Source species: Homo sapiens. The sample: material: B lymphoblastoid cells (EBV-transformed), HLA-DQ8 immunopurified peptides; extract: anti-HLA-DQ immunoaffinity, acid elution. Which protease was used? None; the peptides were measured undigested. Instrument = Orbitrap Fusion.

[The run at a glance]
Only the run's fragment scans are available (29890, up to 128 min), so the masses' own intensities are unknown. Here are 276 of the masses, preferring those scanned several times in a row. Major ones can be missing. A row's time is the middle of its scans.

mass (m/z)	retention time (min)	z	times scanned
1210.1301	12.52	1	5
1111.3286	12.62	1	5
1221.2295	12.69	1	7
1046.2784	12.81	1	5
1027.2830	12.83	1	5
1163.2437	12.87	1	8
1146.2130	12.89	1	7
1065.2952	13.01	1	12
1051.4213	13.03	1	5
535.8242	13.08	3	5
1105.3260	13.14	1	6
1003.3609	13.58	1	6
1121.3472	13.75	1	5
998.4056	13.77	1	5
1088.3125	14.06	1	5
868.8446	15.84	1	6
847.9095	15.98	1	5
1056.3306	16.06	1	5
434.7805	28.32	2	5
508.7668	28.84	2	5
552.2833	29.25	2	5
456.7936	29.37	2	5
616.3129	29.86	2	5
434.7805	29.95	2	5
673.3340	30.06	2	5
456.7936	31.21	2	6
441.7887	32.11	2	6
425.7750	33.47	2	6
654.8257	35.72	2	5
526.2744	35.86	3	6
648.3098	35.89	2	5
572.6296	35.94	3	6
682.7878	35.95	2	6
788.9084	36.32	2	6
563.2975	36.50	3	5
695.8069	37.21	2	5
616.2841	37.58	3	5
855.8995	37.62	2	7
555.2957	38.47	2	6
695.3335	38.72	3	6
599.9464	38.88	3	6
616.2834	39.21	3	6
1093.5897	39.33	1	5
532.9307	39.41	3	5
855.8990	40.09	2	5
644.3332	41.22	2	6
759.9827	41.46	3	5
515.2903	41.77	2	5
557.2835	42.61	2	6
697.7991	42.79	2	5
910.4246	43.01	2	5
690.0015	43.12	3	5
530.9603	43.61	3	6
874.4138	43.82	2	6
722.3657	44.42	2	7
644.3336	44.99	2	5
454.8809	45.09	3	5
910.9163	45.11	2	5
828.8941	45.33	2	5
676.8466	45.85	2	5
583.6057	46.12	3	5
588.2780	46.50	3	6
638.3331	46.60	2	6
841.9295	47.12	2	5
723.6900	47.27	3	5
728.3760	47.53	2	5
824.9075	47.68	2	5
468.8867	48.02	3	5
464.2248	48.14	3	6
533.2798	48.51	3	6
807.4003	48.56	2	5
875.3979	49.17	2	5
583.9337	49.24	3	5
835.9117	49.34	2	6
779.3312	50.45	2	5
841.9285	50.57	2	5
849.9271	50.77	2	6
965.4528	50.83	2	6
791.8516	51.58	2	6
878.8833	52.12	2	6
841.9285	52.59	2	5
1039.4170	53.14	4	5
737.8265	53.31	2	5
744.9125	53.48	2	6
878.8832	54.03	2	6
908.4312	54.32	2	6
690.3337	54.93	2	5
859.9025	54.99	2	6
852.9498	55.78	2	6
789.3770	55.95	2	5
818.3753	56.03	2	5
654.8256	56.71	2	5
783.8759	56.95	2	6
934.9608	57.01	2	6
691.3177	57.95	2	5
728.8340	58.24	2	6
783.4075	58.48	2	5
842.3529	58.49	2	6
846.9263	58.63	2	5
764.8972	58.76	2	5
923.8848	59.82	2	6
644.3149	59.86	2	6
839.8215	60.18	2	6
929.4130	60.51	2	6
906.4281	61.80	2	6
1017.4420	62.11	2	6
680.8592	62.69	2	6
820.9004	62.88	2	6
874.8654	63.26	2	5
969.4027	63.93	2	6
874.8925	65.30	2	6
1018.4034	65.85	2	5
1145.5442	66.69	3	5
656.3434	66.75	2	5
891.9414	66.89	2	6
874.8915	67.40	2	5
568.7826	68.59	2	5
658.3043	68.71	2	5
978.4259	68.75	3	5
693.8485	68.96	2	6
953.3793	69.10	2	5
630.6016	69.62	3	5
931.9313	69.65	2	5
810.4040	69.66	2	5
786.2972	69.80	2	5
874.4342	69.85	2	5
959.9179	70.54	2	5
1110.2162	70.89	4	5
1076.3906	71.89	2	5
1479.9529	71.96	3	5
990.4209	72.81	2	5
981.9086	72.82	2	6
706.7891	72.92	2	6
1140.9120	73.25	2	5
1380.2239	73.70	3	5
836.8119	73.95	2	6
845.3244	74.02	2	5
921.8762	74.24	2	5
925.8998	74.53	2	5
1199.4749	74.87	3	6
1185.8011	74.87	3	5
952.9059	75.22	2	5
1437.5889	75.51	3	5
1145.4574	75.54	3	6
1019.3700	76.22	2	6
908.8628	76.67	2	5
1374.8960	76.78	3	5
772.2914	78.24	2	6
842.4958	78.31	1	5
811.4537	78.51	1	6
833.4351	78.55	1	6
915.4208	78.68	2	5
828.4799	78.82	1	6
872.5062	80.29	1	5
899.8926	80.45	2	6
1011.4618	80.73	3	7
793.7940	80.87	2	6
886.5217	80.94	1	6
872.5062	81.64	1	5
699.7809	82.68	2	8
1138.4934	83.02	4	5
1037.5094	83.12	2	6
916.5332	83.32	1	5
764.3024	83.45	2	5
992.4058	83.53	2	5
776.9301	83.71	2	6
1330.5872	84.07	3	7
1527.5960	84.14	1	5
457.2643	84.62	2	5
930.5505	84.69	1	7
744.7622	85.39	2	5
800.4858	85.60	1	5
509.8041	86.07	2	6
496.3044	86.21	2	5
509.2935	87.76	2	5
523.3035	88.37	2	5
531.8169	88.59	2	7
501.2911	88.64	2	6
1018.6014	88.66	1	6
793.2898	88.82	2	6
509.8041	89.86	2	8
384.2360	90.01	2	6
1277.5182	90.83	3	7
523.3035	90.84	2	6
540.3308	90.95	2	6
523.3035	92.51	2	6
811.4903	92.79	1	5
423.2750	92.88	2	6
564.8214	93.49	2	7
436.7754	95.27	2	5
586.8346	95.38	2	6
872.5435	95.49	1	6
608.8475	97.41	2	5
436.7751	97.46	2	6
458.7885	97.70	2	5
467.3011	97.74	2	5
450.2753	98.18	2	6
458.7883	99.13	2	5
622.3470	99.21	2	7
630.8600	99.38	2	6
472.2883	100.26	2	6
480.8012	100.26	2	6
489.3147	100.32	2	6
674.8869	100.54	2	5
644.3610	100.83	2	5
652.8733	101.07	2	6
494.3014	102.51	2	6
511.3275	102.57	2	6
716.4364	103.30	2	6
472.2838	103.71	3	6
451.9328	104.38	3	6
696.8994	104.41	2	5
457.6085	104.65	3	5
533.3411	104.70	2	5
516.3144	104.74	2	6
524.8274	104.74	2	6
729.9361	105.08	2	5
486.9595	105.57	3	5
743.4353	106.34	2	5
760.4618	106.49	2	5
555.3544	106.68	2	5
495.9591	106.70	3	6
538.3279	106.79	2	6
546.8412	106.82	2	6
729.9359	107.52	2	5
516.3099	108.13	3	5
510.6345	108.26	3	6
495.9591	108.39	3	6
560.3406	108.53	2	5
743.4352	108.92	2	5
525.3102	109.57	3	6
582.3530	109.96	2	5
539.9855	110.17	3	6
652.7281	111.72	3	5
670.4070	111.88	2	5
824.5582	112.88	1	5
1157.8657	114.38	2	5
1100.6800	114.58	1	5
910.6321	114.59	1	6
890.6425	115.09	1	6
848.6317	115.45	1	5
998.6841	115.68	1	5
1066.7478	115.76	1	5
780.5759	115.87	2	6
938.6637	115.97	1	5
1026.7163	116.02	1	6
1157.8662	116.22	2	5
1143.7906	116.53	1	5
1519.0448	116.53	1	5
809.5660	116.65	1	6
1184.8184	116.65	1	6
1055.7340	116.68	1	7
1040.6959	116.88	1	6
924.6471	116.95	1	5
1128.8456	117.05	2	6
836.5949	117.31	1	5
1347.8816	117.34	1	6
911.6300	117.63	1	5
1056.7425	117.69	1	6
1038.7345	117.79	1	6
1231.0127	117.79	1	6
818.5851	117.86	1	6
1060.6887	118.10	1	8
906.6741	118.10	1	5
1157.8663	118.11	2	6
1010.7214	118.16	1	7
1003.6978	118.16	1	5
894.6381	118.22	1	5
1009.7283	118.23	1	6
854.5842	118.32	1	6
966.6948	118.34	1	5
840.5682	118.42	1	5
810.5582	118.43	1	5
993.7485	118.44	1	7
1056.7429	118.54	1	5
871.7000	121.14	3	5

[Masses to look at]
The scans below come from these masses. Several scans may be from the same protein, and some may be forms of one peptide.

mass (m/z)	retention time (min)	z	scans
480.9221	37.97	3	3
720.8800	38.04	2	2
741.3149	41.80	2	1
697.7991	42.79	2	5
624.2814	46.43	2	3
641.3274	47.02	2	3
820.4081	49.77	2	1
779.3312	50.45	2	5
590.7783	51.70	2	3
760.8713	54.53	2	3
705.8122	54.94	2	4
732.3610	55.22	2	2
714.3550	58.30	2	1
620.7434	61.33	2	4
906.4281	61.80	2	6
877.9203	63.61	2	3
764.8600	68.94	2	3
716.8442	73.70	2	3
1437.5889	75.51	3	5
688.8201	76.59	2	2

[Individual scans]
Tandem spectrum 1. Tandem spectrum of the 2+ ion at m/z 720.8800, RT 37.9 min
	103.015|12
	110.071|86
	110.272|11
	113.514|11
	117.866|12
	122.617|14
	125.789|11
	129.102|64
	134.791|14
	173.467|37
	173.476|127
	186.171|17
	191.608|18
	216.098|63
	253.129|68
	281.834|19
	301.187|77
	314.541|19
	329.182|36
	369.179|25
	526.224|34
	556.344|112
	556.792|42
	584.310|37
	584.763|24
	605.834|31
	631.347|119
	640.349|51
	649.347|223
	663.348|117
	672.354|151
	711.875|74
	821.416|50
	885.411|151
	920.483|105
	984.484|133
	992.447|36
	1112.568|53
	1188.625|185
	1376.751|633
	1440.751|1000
Proposed sequence: SAGIKVIM[Oxidation]VTGDHP [99%]
Fragment assignments:
- Imm-H, 110.071
- b(3), 216.098
- y(2), 253.129
- a(4), 301.187
- b(4), 329.182
- y(5), 526.224
- b(6), 556.344
- y(10)++, 556.792
- b(13)++, 663.348
- prec-H2O++, 711.875
- y(8)-CH4SO, 821.416
- y(8), 885.411
- y(9)-CH4SO, 920.483
- y(9), 984.484
- y(10), 1112.568
- b(12), 1188.625
- prec, 1440.751

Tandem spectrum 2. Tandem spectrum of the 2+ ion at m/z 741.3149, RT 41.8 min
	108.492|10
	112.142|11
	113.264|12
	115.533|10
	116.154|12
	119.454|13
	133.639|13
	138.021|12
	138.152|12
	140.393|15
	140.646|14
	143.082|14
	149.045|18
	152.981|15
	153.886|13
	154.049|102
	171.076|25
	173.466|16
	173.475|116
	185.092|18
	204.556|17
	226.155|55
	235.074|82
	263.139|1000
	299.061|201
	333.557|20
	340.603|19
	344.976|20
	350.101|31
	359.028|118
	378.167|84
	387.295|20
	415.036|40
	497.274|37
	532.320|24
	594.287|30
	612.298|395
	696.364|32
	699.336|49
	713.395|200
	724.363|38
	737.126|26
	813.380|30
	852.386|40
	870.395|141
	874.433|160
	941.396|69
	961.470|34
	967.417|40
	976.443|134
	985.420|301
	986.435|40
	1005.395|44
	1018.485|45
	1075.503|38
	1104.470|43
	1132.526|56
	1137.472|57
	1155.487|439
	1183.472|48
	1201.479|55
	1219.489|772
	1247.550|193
Proposed sequence: SM[Oxidation]DGGGSPKGDVDPF [99%]
Fragment assignments:
- b(2)-CH4SO, 171.076
- internal SP, 185.092
- internal PK, 226.155
- b(2), 235.074
- y(2), 263.139
- b(3), 350.101
- y(3), 378.167
- internal PKGDV, 497.274
- internal PKGDVD, 612.298
- y(8), 874.433
- b(11)-CH4SO, 941.396
- y(9), 961.470
- b(11), 1005.395
- y(10), 1018.485
- y(11), 1075.503
- b(12), 1104.470
- y(12), 1132.526
- b(13)-CH4SO, 1155.487
- b(13)-H2O, 1201.479
- b(13), 1219.489
- y(13), 1247.550

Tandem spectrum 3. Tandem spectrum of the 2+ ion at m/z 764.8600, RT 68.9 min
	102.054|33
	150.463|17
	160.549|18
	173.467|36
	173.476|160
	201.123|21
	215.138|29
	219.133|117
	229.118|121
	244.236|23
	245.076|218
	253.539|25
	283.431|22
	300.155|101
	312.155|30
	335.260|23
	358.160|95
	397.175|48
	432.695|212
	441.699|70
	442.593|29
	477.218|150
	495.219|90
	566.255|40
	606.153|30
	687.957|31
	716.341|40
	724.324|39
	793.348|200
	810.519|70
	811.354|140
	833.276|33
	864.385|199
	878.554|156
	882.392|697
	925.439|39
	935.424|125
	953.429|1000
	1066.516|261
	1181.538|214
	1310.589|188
Proposed sequence: APAGPGDSASAALDELS [99%]
Fragment assignments:
- Imm-E, 102.054
- y(2)-H2O, 201.123
- y(2), 219.133
- internal LD, 229.118
- internal DE, 245.076
- internal ALD, 300.155
- internal LDE, 358.160
- internal PAGPGD, 495.219
- b(7), 566.255
- b(9), 724.324
- b(10)-H2O, 793.348
- b(10), 811.354
- b(11)-H2O, 864.385
- b(11), 882.392
- a(12), 925.439
- b(12)-H2O, 935.424
- b(12), 953.429
- b(13), 1066.516
- b(14), 1181.538
- b(15), 1310.589

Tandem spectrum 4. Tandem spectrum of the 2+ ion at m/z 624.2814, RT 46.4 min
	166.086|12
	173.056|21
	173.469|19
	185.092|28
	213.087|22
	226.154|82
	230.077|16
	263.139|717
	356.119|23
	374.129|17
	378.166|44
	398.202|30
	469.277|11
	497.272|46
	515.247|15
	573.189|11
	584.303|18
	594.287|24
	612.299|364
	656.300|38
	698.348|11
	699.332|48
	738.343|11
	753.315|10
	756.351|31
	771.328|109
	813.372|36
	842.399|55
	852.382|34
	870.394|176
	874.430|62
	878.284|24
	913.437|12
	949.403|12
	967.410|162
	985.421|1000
Compared with scan 2, the neutral mass is about 234.07 Da lighter. The peaks in common include that scan's y(2), y(3) and y(8). Moved by the same mass: scan 2's b(11) to 771.328 (b(9) here), b(12) to 870.394 (b(10) here), b(13) to 985.421 (b(11) here).
Proposed sequence: DGGGSPKGDVDPF [99%]
Fragment assignments:
- y(1), 166.086
- b(2), 173.056
- internal SP, 185.092
- internal DP, 213.087
- internal PK, 226.154
- b(3), 230.077
- y(2), 263.139
- b(5)-H2O, 356.119
- b(5), 374.129
- y(3), 378.166
- internal PKGD, 398.202
- internal PKGDV, 497.272
- internal PKGDVD, 612.299
- b(8), 656.300
- b(9)-H2O, 753.315
- b(9), 771.328
- a(10), 842.399
- b(10)-H2O, 852.382
- b(10), 870.394
- y(8), 874.430
- b(11)-H2O, 967.410
- b(11), 985.421

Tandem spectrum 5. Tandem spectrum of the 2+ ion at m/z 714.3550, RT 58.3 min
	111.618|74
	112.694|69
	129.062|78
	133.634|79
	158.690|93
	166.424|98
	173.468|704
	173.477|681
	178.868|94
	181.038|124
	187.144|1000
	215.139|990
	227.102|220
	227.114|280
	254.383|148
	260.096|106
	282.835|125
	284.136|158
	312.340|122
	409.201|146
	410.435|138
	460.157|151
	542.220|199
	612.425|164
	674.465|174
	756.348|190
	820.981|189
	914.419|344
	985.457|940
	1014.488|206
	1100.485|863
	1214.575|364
Proposed sequence: TLLDASATLEEGHA [99%]
Fragment assignments:
- a(2), 187.144
- b(2), 215.139
- y(2), 227.114
- y(3), 284.136
- y(5), 542.220
- y(7), 756.348
- y(9), 914.419
- y(10), 985.457
- y(11), 1100.485

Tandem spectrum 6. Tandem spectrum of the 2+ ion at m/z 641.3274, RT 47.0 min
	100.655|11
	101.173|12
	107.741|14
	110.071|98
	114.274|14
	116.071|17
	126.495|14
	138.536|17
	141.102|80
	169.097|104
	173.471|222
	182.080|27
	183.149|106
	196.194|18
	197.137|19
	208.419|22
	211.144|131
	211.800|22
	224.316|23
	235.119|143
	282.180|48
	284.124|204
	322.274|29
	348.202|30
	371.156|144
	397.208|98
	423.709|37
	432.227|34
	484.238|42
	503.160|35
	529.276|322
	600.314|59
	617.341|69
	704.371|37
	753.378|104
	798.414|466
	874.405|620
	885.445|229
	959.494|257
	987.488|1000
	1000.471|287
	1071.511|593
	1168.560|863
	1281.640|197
Proposed sequence: LPADSPTAPHIY [99%]
Fragment assignments:
- Imm-H, 110.071
- internal PA-CO, 141.102
- internal PA, 169.097
- y(1), 182.080
- a(2), 183.149
- b(2), 211.144
- internal PH, 235.119
- b(3), 282.180
- internal PAD, 284.124
- internal PHI, 348.202
- internal PADS, 371.156
- b(4), 397.208
- y(3), 432.227
- b(5), 484.238
- y(4), 529.276
- y(5), 600.314
- internal PTAPHI, 617.341
- b(8), 753.378
- y(7), 798.414
- y(8), 885.445
- a(10), 959.494
- b(10), 987.488
- y(9), 1000.471
- y(10), 1071.511
- y(11), 1168.560
- prec, 1281.640

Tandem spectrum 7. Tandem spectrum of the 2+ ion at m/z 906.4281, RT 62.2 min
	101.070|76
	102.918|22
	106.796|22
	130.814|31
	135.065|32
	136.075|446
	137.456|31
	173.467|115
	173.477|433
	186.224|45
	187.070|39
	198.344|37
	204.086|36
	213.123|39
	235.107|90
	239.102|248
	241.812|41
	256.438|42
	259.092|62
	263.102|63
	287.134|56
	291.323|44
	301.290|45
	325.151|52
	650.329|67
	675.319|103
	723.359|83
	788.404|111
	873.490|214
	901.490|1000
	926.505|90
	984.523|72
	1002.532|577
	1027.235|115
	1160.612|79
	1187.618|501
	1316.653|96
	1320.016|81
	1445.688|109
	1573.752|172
Proposed sequence: DFQGARIITGQEEGAYG [99%]
Fragment assignments:
- Imm-Q, 101.070
- Imm-Y, 136.075
- internal EG, 187.070
- a(2), 235.107
- y(2), 239.102
- internal EE, 259.092
- b(2), 263.102
- internal TGQ, 287.134
- b(12)-NH3++, 650.329
- b(6), 675.319
- b(13)++, 723.359
- b(7), 788.404
- a(8), 873.490
- b(8), 901.490
- b(9)-H2O, 984.523
- b(9), 1002.532
- b(11), 1187.618
- b(12), 1316.653
- b(13), 1445.688
- b(15), 1573.752

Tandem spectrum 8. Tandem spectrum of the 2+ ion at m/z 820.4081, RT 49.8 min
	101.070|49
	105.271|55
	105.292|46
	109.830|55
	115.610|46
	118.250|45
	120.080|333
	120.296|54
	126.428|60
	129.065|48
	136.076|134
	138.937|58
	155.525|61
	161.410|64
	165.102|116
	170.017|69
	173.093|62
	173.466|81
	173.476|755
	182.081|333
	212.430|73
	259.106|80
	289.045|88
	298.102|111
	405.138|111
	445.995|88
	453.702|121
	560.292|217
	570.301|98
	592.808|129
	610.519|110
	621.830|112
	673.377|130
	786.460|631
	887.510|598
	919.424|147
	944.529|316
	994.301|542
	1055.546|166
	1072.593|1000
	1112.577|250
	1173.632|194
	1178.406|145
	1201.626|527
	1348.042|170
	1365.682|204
Proposed sequence: FQGARIITGQEEGAY [99%]
Fragment assignments:
- Imm-Q, 101.070
- Imm-F, 120.080
- internal GA, 129.065
- Imm-Y, 136.076
- y(1), 182.081
- b(2)-NH3, 259.106
- b(5), 560.292
- b(11)-NH3++, 592.808
- b(6), 673.377
- b(7), 786.460
- b(8), 887.510
- b(9), 944.529
- b(10), 1072.593
- a(11), 1173.632
- b(11), 1201.626

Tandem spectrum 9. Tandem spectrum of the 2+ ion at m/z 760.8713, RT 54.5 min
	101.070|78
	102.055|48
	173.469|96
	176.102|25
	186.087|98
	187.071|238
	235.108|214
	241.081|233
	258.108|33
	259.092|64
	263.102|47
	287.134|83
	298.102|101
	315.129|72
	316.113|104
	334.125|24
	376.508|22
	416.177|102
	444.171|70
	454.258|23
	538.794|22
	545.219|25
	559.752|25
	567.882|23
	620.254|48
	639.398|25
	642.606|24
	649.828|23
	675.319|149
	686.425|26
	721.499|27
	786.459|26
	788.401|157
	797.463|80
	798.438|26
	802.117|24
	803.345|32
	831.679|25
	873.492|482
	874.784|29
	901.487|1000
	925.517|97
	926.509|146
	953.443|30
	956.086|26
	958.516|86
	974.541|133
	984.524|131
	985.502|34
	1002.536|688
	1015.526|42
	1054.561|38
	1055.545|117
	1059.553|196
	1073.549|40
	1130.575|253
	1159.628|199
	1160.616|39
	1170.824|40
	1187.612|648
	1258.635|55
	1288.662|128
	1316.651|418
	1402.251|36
Compared with scan 7, the neutral mass is about 291.11 Da lighter. Shared peaks include scan 7's b(2), b(6), b(7), b(8), b(9), b(11) and b(12).
Proposed sequence: DFQGARIITGQEEG [98%]
Fragment assignments:
- Imm-Q, 101.070
- Imm-E, 102.055
- internal QG, 186.087
- y(2)-H2O, 187.071
- a(2), 235.108
- internal EE-H2O, 241.081
- internal QE, 258.108
- internal EE, 259.092
- b(2), 263.102
- internal TGQ, 287.134
- internal GQE, 315.129
- y(3)-H2O, 316.113
- y(3), 334.125
- internal TGQE, 416.177
- y(4)-H2O, 444.171
- y(6), 620.254
- b(12)-H2O++, 649.828
- b(6), 675.319
- b(7), 788.401
- a(8), 873.492
- b(8), 901.487
- a(9), 974.541
- b(9)-H2O, 984.524
- b(9)-NH3, 985.502
- b(9), 1002.536
- y(10)-H2O, 1055.545
- b(10), 1059.553
- y(10), 1073.549
- y(11), 1130.575
- b(11), 1187.612
- y(12), 1258.635
- a(12), 1288.662
- b(12), 1316.651

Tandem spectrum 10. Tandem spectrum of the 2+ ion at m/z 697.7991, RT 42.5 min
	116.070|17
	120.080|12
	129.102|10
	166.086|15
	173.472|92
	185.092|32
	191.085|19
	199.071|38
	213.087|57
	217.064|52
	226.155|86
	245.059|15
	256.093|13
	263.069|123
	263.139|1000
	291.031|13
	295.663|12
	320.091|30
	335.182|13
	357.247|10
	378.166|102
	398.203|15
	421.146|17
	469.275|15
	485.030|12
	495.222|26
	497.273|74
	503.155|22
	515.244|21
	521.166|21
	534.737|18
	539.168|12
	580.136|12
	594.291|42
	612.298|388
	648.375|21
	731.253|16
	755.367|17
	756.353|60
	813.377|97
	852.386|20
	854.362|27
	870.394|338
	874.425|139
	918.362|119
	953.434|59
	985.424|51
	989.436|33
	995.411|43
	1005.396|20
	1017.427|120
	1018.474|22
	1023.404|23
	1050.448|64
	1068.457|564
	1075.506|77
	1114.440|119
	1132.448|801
Relative to scan 2, the neutral mass is about 87.03 Da lighter. Recurring here: scan 2's y(2), y(3), y(8), y(10) and y(11). Moved by the same mass: scan 2's b(3) to 263.069 (b(2) here), b(11) to 918.362 (b(10) here), b(12) to 1017.427 (b(11) here), b(13) to 1132.448 (b(12) here).
Proposed sequence: M[Oxidation]DGGGSPKGDVDPF [99%]
Fragment assignments:
- Imm-F, 120.080
- y(1), 166.086
- internal SP, 185.092
- b(2)-CH4SO, 199.071
- internal DP, 213.087
- internal PK, 226.155
- b(2)-H2O, 245.059
- b(3)-CH4SO, 256.093
- b(2), 263.069
- y(2), 263.139
- b(3), 320.091
- y(3), 378.166
- internal PKGD, 398.203
- internal PKGDV, 497.273
- b(6)-H2O, 503.155
- b(6), 521.166
- internal PKGDVD, 612.298
- b(10)-CH4SO, 854.362
- y(8), 874.425
- b(10), 918.362
- b(11)-CH4SO, 953.434
- a(11), 989.436
- b(11), 1017.427
- y(10), 1018.474
- b(12)-CH4SO, 1068.457
- y(11), 1075.506
- b(12)-H2O, 1114.440
- b(12), 1132.448

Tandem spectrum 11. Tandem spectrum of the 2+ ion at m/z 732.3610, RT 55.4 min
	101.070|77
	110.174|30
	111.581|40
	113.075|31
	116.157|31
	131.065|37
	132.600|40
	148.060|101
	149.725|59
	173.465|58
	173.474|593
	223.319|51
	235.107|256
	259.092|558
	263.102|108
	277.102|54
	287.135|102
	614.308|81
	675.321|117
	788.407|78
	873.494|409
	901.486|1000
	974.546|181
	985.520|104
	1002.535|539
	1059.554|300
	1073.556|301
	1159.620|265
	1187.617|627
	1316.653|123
Relative to scan 9, this peptide measures about 57.02 Da lighter. The peaks in common include scan 9's b(2), b(6), b(7), b(8), b(9), b(10), b(11) and b(12). Shifted by that mass: that scan's y(3) to 277.102 (y(2) here), y(11) to 1073.556 (y(10) here).
Proposed sequence: DFQGARIITGQEE [99%]
Fragment assignments:
- Imm-Q, 101.070
- y(1), 148.060
- a(2), 235.107
- y(2)-H2O, 259.092
- b(2), 263.102
- y(2), 277.102
- internal TGQ, 287.135
- b(6), 675.321
- b(7), 788.407
- a(8), 873.494
- b(8), 901.486
- a(9), 974.546
- b(9), 1002.535
- b(10), 1059.554
- y(10), 1073.556
- a(11), 1159.620
- b(11), 1187.617
- b(12), 1316.653

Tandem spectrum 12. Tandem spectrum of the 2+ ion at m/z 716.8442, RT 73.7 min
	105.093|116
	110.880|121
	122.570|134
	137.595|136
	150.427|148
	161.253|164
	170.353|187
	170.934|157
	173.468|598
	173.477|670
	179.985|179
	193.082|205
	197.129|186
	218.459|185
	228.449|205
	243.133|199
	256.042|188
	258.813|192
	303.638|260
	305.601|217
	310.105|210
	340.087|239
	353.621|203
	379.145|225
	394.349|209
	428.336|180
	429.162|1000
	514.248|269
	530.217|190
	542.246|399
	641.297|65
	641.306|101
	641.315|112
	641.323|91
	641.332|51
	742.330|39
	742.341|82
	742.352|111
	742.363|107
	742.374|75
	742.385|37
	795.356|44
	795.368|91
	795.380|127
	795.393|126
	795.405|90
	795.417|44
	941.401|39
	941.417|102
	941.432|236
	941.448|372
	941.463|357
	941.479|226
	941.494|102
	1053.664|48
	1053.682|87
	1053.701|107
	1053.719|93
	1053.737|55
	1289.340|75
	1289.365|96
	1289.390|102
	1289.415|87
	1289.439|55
Proposed sequence: SPEDIVTAQIEGSS [99%]
Fragment assignments:
- y(2), 193.082
- y(4), 379.145
- b(4), 429.162
- a(5), 514.248
- b(5), 542.246
- b(6), 641.315
- b(7), 742.363
- b(8)-H2O, 795.393
- b(9), 941.463

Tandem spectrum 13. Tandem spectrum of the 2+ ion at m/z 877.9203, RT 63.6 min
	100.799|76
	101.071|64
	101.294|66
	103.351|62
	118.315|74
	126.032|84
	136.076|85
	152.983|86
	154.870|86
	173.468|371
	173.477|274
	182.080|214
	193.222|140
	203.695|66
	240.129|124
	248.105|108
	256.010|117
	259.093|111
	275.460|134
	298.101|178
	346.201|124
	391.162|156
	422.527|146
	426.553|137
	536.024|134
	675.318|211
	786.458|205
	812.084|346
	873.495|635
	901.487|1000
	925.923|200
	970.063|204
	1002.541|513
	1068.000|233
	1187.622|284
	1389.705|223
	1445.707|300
Compared with scan 7, this peptide measures about 57.02 Da lighter. The peaks in common include scan 7's b(6), b(8), b(9), b(11) and b(13). Shifted by that mass: that scan's y(2) to 182.080 (y(1) here).
Proposed sequence: DFQGARIITGQEEGAY [90%]
Fragment assignments:
- Imm-Q, 101.071
- Imm-Y, 136.076
- y(1), 182.080
- b(3), 391.162
- b(6), 675.318
- a(8), 873.495
- b(8), 901.487
- b(9), 1002.541
- b(11), 1187.622
- b(13), 1445.707

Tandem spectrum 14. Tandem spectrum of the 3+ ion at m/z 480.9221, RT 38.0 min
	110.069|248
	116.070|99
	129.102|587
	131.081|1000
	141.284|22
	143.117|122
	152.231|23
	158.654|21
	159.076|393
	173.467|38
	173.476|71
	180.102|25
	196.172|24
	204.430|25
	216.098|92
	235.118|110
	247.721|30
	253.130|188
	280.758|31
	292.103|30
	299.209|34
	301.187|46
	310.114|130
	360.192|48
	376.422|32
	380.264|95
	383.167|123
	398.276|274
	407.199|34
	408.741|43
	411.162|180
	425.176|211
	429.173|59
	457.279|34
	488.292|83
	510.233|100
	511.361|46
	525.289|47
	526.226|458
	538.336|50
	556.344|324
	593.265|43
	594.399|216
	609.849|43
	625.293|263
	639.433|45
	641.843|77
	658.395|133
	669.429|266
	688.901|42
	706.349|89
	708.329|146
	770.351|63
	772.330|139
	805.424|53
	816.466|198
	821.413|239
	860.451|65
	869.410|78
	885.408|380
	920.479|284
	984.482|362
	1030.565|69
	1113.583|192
The same neutral mass as scan 1, in a different charge state and at about the same time. The peaks in common include that scan's b(3), b(6), y(2), y(5), y(8) and y(9).
Proposed sequence: SAGIKVIM[Oxidation]VTGDHP [99%]
Fragment assignments:
- Imm-H, 110.069
- y(1), 116.070
- a(2), 131.081
- b(2), 159.076
- b(3), 216.098
- y(2)-H2O, 235.118
- y(2), 253.130
- internal GIK, 299.209
- internal GDH, 310.114
- internal GIKV, 398.276
- b(8)++, 408.741
- internal TGDH, 411.162
- y(4), 425.176
- b(5), 457.279
- internal KVIM[Oxidation], 488.292
- y(5), 526.226
- b(6)-H2O, 538.336
- b(6), 556.344
- y(12)-CH4SO++, 609.849
- y(6), 625.293
- y(12)++, 641.843
- b(7), 669.429
- y(7)-CH4SO, 708.329
- y(7), 772.330
- b(8), 816.466
- y(8)-CH4SO, 821.413
- y(8), 885.408
- y(9)-CH4SO, 920.479
- y(9), 984.482

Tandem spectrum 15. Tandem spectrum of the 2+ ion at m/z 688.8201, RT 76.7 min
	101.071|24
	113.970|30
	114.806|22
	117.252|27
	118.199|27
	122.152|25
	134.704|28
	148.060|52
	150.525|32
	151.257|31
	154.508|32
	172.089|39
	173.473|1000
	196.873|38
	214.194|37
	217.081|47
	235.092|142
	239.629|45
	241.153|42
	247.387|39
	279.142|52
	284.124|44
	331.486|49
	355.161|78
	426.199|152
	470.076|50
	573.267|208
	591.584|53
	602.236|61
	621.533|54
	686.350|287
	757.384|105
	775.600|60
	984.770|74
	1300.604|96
Proposed sequence: DPAAAFLAQQESE [99%]
Fragment assignments:
- Imm-Q, 101.071
- y(1), 148.060
- y(2)-H2O, 217.081
- y(2), 235.092
- b(3), 284.124
- b(4), 355.161
- b(5), 426.199
- b(6), 573.267
- y(5)-H2O, 602.236
- b(7), 686.350
- b(8), 757.384

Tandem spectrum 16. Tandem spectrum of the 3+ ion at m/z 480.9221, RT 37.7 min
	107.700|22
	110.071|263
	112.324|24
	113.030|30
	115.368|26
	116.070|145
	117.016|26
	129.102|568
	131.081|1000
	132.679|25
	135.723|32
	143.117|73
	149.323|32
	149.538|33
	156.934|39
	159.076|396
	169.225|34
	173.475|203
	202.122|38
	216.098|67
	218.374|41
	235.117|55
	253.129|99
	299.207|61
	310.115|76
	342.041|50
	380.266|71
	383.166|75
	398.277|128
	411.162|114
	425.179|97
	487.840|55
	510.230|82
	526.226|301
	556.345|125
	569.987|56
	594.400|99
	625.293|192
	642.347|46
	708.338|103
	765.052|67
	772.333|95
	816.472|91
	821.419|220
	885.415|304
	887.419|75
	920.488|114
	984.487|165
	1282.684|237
The same precursor as scan 14 and at about the same time. Recurring here: scan 14's y(1), y(2), y(4), y(5), y(6), y(7), y(8) and y(9).
Proposed sequence: SAGIKVIM[Oxidation]VTGDHP [99%]
Fragment assignments:
- Imm-H, 110.071
- y(1), 116.070
- a(2), 131.081
- b(2), 159.076
- b(3), 216.098
- y(2)-H2O, 235.117
- y(2), 253.129
- internal GIK, 299.207
- internal GDH, 310.115
- internal GIKV, 398.277
- internal TGDH, 411.162
- y(4), 425.179
- y(5), 526.226
- b(6), 556.345
- y(6), 625.293
- y(7), 772.333
- b(8), 816.472
- y(8)-CH4SO, 821.419
- y(8), 885.415
- y(9)-CH4SO, 920.488
- y(9), 984.487
- y(12), 1282.684

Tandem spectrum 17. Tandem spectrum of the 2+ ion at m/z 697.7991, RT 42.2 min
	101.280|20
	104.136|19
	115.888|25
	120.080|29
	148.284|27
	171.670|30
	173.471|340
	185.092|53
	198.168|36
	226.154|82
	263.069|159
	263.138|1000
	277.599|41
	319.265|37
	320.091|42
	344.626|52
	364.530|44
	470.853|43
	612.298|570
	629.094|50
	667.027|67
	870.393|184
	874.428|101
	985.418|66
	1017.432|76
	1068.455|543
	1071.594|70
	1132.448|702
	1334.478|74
Same precursor as scan 10 and at about the same time. Recurring here: scan 10's b(2), b(3), b(11), b(12), y(2) and y(8).
Proposed sequence: M[Oxidation]DGGGSPKGDVDPF [90%]
Fragment assignments:
- Imm-F, 120.080
- internal SP, 185.092
- internal PK, 226.154
- b(2), 263.069
- y(2), 263.138
- b(3), 320.091
- internal PKGDVD, 612.298
- y(8), 874.428
- b(11), 1017.432
- b(12)-CH4SO, 1068.455
- b(12), 1132.448

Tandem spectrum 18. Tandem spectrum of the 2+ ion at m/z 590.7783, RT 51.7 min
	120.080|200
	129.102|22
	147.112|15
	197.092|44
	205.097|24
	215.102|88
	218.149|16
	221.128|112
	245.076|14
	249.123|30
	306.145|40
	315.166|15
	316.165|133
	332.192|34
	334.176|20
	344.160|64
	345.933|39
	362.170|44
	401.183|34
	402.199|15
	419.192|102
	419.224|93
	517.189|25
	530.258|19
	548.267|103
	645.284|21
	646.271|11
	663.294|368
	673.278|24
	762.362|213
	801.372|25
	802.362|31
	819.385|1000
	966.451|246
Proposed sequence: VDGFTAEVGASGA [90%]
Fragment assignments:
- Imm-F, 120.080
- b(2)-H2O, 197.092
- internal GF, 205.097
- b(2), 215.102
- internal FT-CO, 221.128
- internal FT, 249.123
- internal GFT, 306.145
- internal VGAS, 315.166
- y(5)-H2O, 344.160
- y(5), 362.170
- b(4)-H2O, 401.183
- b(4), 419.192
- y(9), 762.362
- b(8)-H2O, 801.372
- b(8), 819.385
- y(11), 966.451

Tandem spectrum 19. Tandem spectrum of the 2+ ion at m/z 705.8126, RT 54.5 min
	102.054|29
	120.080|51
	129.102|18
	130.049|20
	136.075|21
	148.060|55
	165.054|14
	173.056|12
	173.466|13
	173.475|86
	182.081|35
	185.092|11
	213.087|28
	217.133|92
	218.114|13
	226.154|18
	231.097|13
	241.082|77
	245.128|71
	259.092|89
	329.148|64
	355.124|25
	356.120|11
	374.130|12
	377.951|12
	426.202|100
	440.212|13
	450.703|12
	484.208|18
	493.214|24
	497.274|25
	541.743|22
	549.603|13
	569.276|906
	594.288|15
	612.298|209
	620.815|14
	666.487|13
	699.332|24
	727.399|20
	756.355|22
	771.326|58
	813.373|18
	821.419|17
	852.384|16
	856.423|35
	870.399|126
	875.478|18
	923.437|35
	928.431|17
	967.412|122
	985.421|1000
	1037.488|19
Relative to scan 4, this peptide measures about 163.06 Da heavier. Recurring here: scan 4's b(2), b(5), b(9), b(10) and b(11). Moved by the same mass: scan 4's y(1) to 329.148 (y(2) here), y(2) to 426.202 (y(3) here), y(8) to 1037.488 (y(9) here).
Proposed sequence: DGGGSPKGDVDPFY [99%]
Fragment assignments:
- Imm-F, 120.080
- Imm-Y, 136.075
- b(2), 173.056
- y(1), 182.081
- internal SP, 185.092
- internal DP, 213.087
- internal PF-CO, 217.133
- internal PK, 226.154
- internal PF, 245.128
- y(2), 329.148
- b(5)-H2O, 356.120
- b(5), 374.130
- y(3), 426.202
- b(11)-H2O++, 484.208
- b(11)++, 493.214
- internal PKGDV, 497.274
- b(12)++, 541.743
- internal PKGDVD, 612.298
- b(9), 771.326
- b(10)-H2O, 852.384
- b(10), 870.399
- b(11)-H2O, 967.412
- b(11), 985.421
- y(9), 1037.488

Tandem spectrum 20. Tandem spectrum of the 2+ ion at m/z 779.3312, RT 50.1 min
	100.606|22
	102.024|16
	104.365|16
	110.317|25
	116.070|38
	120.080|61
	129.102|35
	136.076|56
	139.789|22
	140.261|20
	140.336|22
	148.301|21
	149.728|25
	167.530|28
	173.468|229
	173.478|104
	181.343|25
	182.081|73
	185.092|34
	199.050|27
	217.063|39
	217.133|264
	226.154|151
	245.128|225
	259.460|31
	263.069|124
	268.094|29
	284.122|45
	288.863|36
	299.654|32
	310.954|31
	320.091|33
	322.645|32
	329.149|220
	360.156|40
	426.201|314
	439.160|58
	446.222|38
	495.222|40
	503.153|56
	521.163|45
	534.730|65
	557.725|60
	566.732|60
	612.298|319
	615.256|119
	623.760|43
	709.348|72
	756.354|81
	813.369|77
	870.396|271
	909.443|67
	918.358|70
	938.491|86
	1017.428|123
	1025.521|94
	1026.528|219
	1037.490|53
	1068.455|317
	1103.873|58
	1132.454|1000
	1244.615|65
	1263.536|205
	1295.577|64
Relative to scan 10, this peptide measures about 163.06 Da heavier. The peaks in common include that scan's b(2), b(3), b(6), b(10), b(11) and b(12). Shifted by that mass: scan 10's y(1) to 329.149 (y(2) here), y(2) to 426.201 (y(3) here), y(8) to 1037.490 (y(9) here).
Proposed sequence: M[Oxidation]DGGGSPKGDVDPFY [99%]
Fragment assignments:
- Imm-F, 120.080
- Imm-Y, 136.076
- y(1), 182.081
- b(2), 263.069
- b(3), 320.091
- y(2), 329.149
- internal DPF, 360.156
- y(3), 426.201
- b(6)-H2O, 503.153
- b(6), 521.163
- b(12)-H2O++, 557.725
- b(12)++, 566.732
- internal PKGDVD, 612.298
- b(13)++, 615.256
- b(10), 918.358
- b(11), 1017.428
- y(9), 1037.490
- b(12)-CH4SO, 1068.455
- b(12), 1132.454
- y(13), 1295.577

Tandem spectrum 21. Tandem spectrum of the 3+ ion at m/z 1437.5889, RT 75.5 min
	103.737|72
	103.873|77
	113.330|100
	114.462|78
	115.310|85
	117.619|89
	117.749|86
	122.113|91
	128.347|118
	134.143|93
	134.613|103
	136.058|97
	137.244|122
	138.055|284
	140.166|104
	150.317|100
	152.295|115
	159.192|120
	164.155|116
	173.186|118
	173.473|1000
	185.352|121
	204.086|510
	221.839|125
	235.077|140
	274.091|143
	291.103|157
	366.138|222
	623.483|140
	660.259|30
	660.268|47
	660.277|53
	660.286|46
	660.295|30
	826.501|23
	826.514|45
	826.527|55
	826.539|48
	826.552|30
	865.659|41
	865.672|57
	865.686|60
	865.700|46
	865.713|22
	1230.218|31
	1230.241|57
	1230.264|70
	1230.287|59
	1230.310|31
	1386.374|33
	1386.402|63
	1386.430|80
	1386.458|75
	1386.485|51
Proposed sequence: none found

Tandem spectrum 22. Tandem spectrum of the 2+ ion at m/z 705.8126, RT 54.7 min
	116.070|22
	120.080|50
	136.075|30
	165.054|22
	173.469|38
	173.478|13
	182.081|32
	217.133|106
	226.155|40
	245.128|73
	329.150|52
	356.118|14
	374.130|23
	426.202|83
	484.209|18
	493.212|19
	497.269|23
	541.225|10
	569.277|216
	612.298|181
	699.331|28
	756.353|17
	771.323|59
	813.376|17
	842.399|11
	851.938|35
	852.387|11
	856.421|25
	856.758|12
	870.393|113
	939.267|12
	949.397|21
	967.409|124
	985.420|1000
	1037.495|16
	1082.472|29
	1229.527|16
The same precursor as scan 19 and at about the same time. Recurring here: that scan's b(9), b(10), b(11), b(11)++, y(1), y(2), y(3) and y(9).
Proposed sequence: DGGGSPKGDVDPFY [90%]
Fragment assignments:
- Imm-F, 120.080
- Imm-Y, 136.075
- y(1), 182.081
- internal PF-CO, 217.133
- internal PK, 226.155
- internal PF, 245.128
- y(2), 329.150
- b(5)-H2O, 356.118
- b(5), 374.130
- y(3), 426.202
- b(11)-H2O++, 484.209
- b(11)++, 493.212
- internal PKGDV, 497.269
- y(4), 541.225
- internal PKGDVD, 612.298
- b(9), 771.323
- a(10), 842.399
- b(10)-H2O, 852.387
- b(10), 870.393
- b(11)-H2O, 967.409
- b(11), 985.420
- y(9), 1037.495
- b(12), 1082.472
- b(13), 1229.527

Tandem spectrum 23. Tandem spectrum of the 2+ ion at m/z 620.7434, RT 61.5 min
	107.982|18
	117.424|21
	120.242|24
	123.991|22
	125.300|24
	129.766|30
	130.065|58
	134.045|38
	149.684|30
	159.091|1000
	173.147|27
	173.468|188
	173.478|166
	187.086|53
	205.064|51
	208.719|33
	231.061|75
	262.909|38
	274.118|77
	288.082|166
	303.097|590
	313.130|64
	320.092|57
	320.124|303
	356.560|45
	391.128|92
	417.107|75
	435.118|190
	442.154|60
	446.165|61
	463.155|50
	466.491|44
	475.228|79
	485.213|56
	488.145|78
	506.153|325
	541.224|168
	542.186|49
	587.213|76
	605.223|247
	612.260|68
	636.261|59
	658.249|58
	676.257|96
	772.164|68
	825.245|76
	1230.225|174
Proposed sequence: DDGM[Oxidation]AVATGSWD [99%]
Fragment assignments:
- y(1), 134.045
- Imm-W, 159.091
- internal GM[Oxidation], 205.064
- b(2), 231.061
- internal SW, 274.118
- b(3), 288.082
- internal DGM[Oxidation], 320.092
- y(2), 320.124
- internal DGM[Oxidation]A, 391.128
- b(4)-H2O, 417.107
- b(4), 435.118
- b(5)-CH4SO, 442.154
- y(4)-H2O, 446.165
- b(5)-H2O, 488.145
- b(5), 506.153
- b(6)-CH4SO, 541.224
- b(6)-H2O, 587.213
- b(6), 605.223
- b(7)-CH4SO, 612.260
- y(6), 636.261
- b(7)-H2O, 658.249
- b(7), 676.257

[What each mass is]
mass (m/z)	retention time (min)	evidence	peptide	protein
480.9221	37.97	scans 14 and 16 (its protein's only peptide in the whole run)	SAGIKVIM[Oxidation]VTGDHP	ATP1A1 (or a close relative) (rests on one peptide)
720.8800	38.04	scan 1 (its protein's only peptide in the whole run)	SAGIKVIM[Oxidation]VTGDHP	ATP1A1 (or a close relative) (rests on one peptide)
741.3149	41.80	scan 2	SM[Oxidation]DGGGSPKGDVDPF	FXYD2
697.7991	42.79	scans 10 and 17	M[Oxidation]DGGGSPKGDVDPF	FXYD2
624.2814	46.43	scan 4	DGGGSPKGDVDPF	FXYD2
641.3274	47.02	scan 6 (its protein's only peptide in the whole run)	LPADSPTAPHIY	SEMA4A (rests on one peptide)
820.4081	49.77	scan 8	FQGARIITGQEEGAY	ENTPD1
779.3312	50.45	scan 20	M[Oxidation]DGGGSPKGDVDPFY	FXYD2
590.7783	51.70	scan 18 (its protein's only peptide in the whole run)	VDGFTAEVGASGA	ATOSA (rests on one peptide)
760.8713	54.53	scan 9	DFQGARIITGQEEG	ENTPD1
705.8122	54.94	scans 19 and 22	DGGGSPKGDVDPFY	FXYD2
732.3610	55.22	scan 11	DFQGARIITGQEE	ENTPD1
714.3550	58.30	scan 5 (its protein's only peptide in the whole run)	TLLDASATLEEGHA	TNFRSF10D (rests on one peptide)
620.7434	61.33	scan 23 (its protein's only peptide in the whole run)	DDGM[Oxidation]AVATGSWD	GNB1 (or a close relative) (rests on one peptide)
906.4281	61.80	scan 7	DFQGARIITGQEEGAYG	ENTPD1
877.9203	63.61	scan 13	DFQGARIITGQEEGAY	ENTPD1
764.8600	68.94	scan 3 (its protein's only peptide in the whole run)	APAGPGDSASAALDELS	NIPAL2 (rests on one peptide)
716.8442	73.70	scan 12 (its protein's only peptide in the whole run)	SPEDIVTAQIEGSS	PIEZO1 (rests on one peptide)
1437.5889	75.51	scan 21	no label	-
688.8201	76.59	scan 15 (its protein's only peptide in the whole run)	DPAAAFLAQQESE	CLTA (or a close relative) (rests on one peptide)

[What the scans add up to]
- Scans 2, 4, 10, 17, 19, 20 and 22: 5 peptides of Sodium/potassium-transporting ATPase subunit gamma (FXYD2, P54710). These scans cover residues 5-20 of its 66 residues.
- Scans 7, 8, 9, 11 and 13: 5 peptides of Ectonucleoside triphosphate diphosphohydrolase 1 (ENTPD1, P49961). These scans cover residues 162-178 of its 510 residues.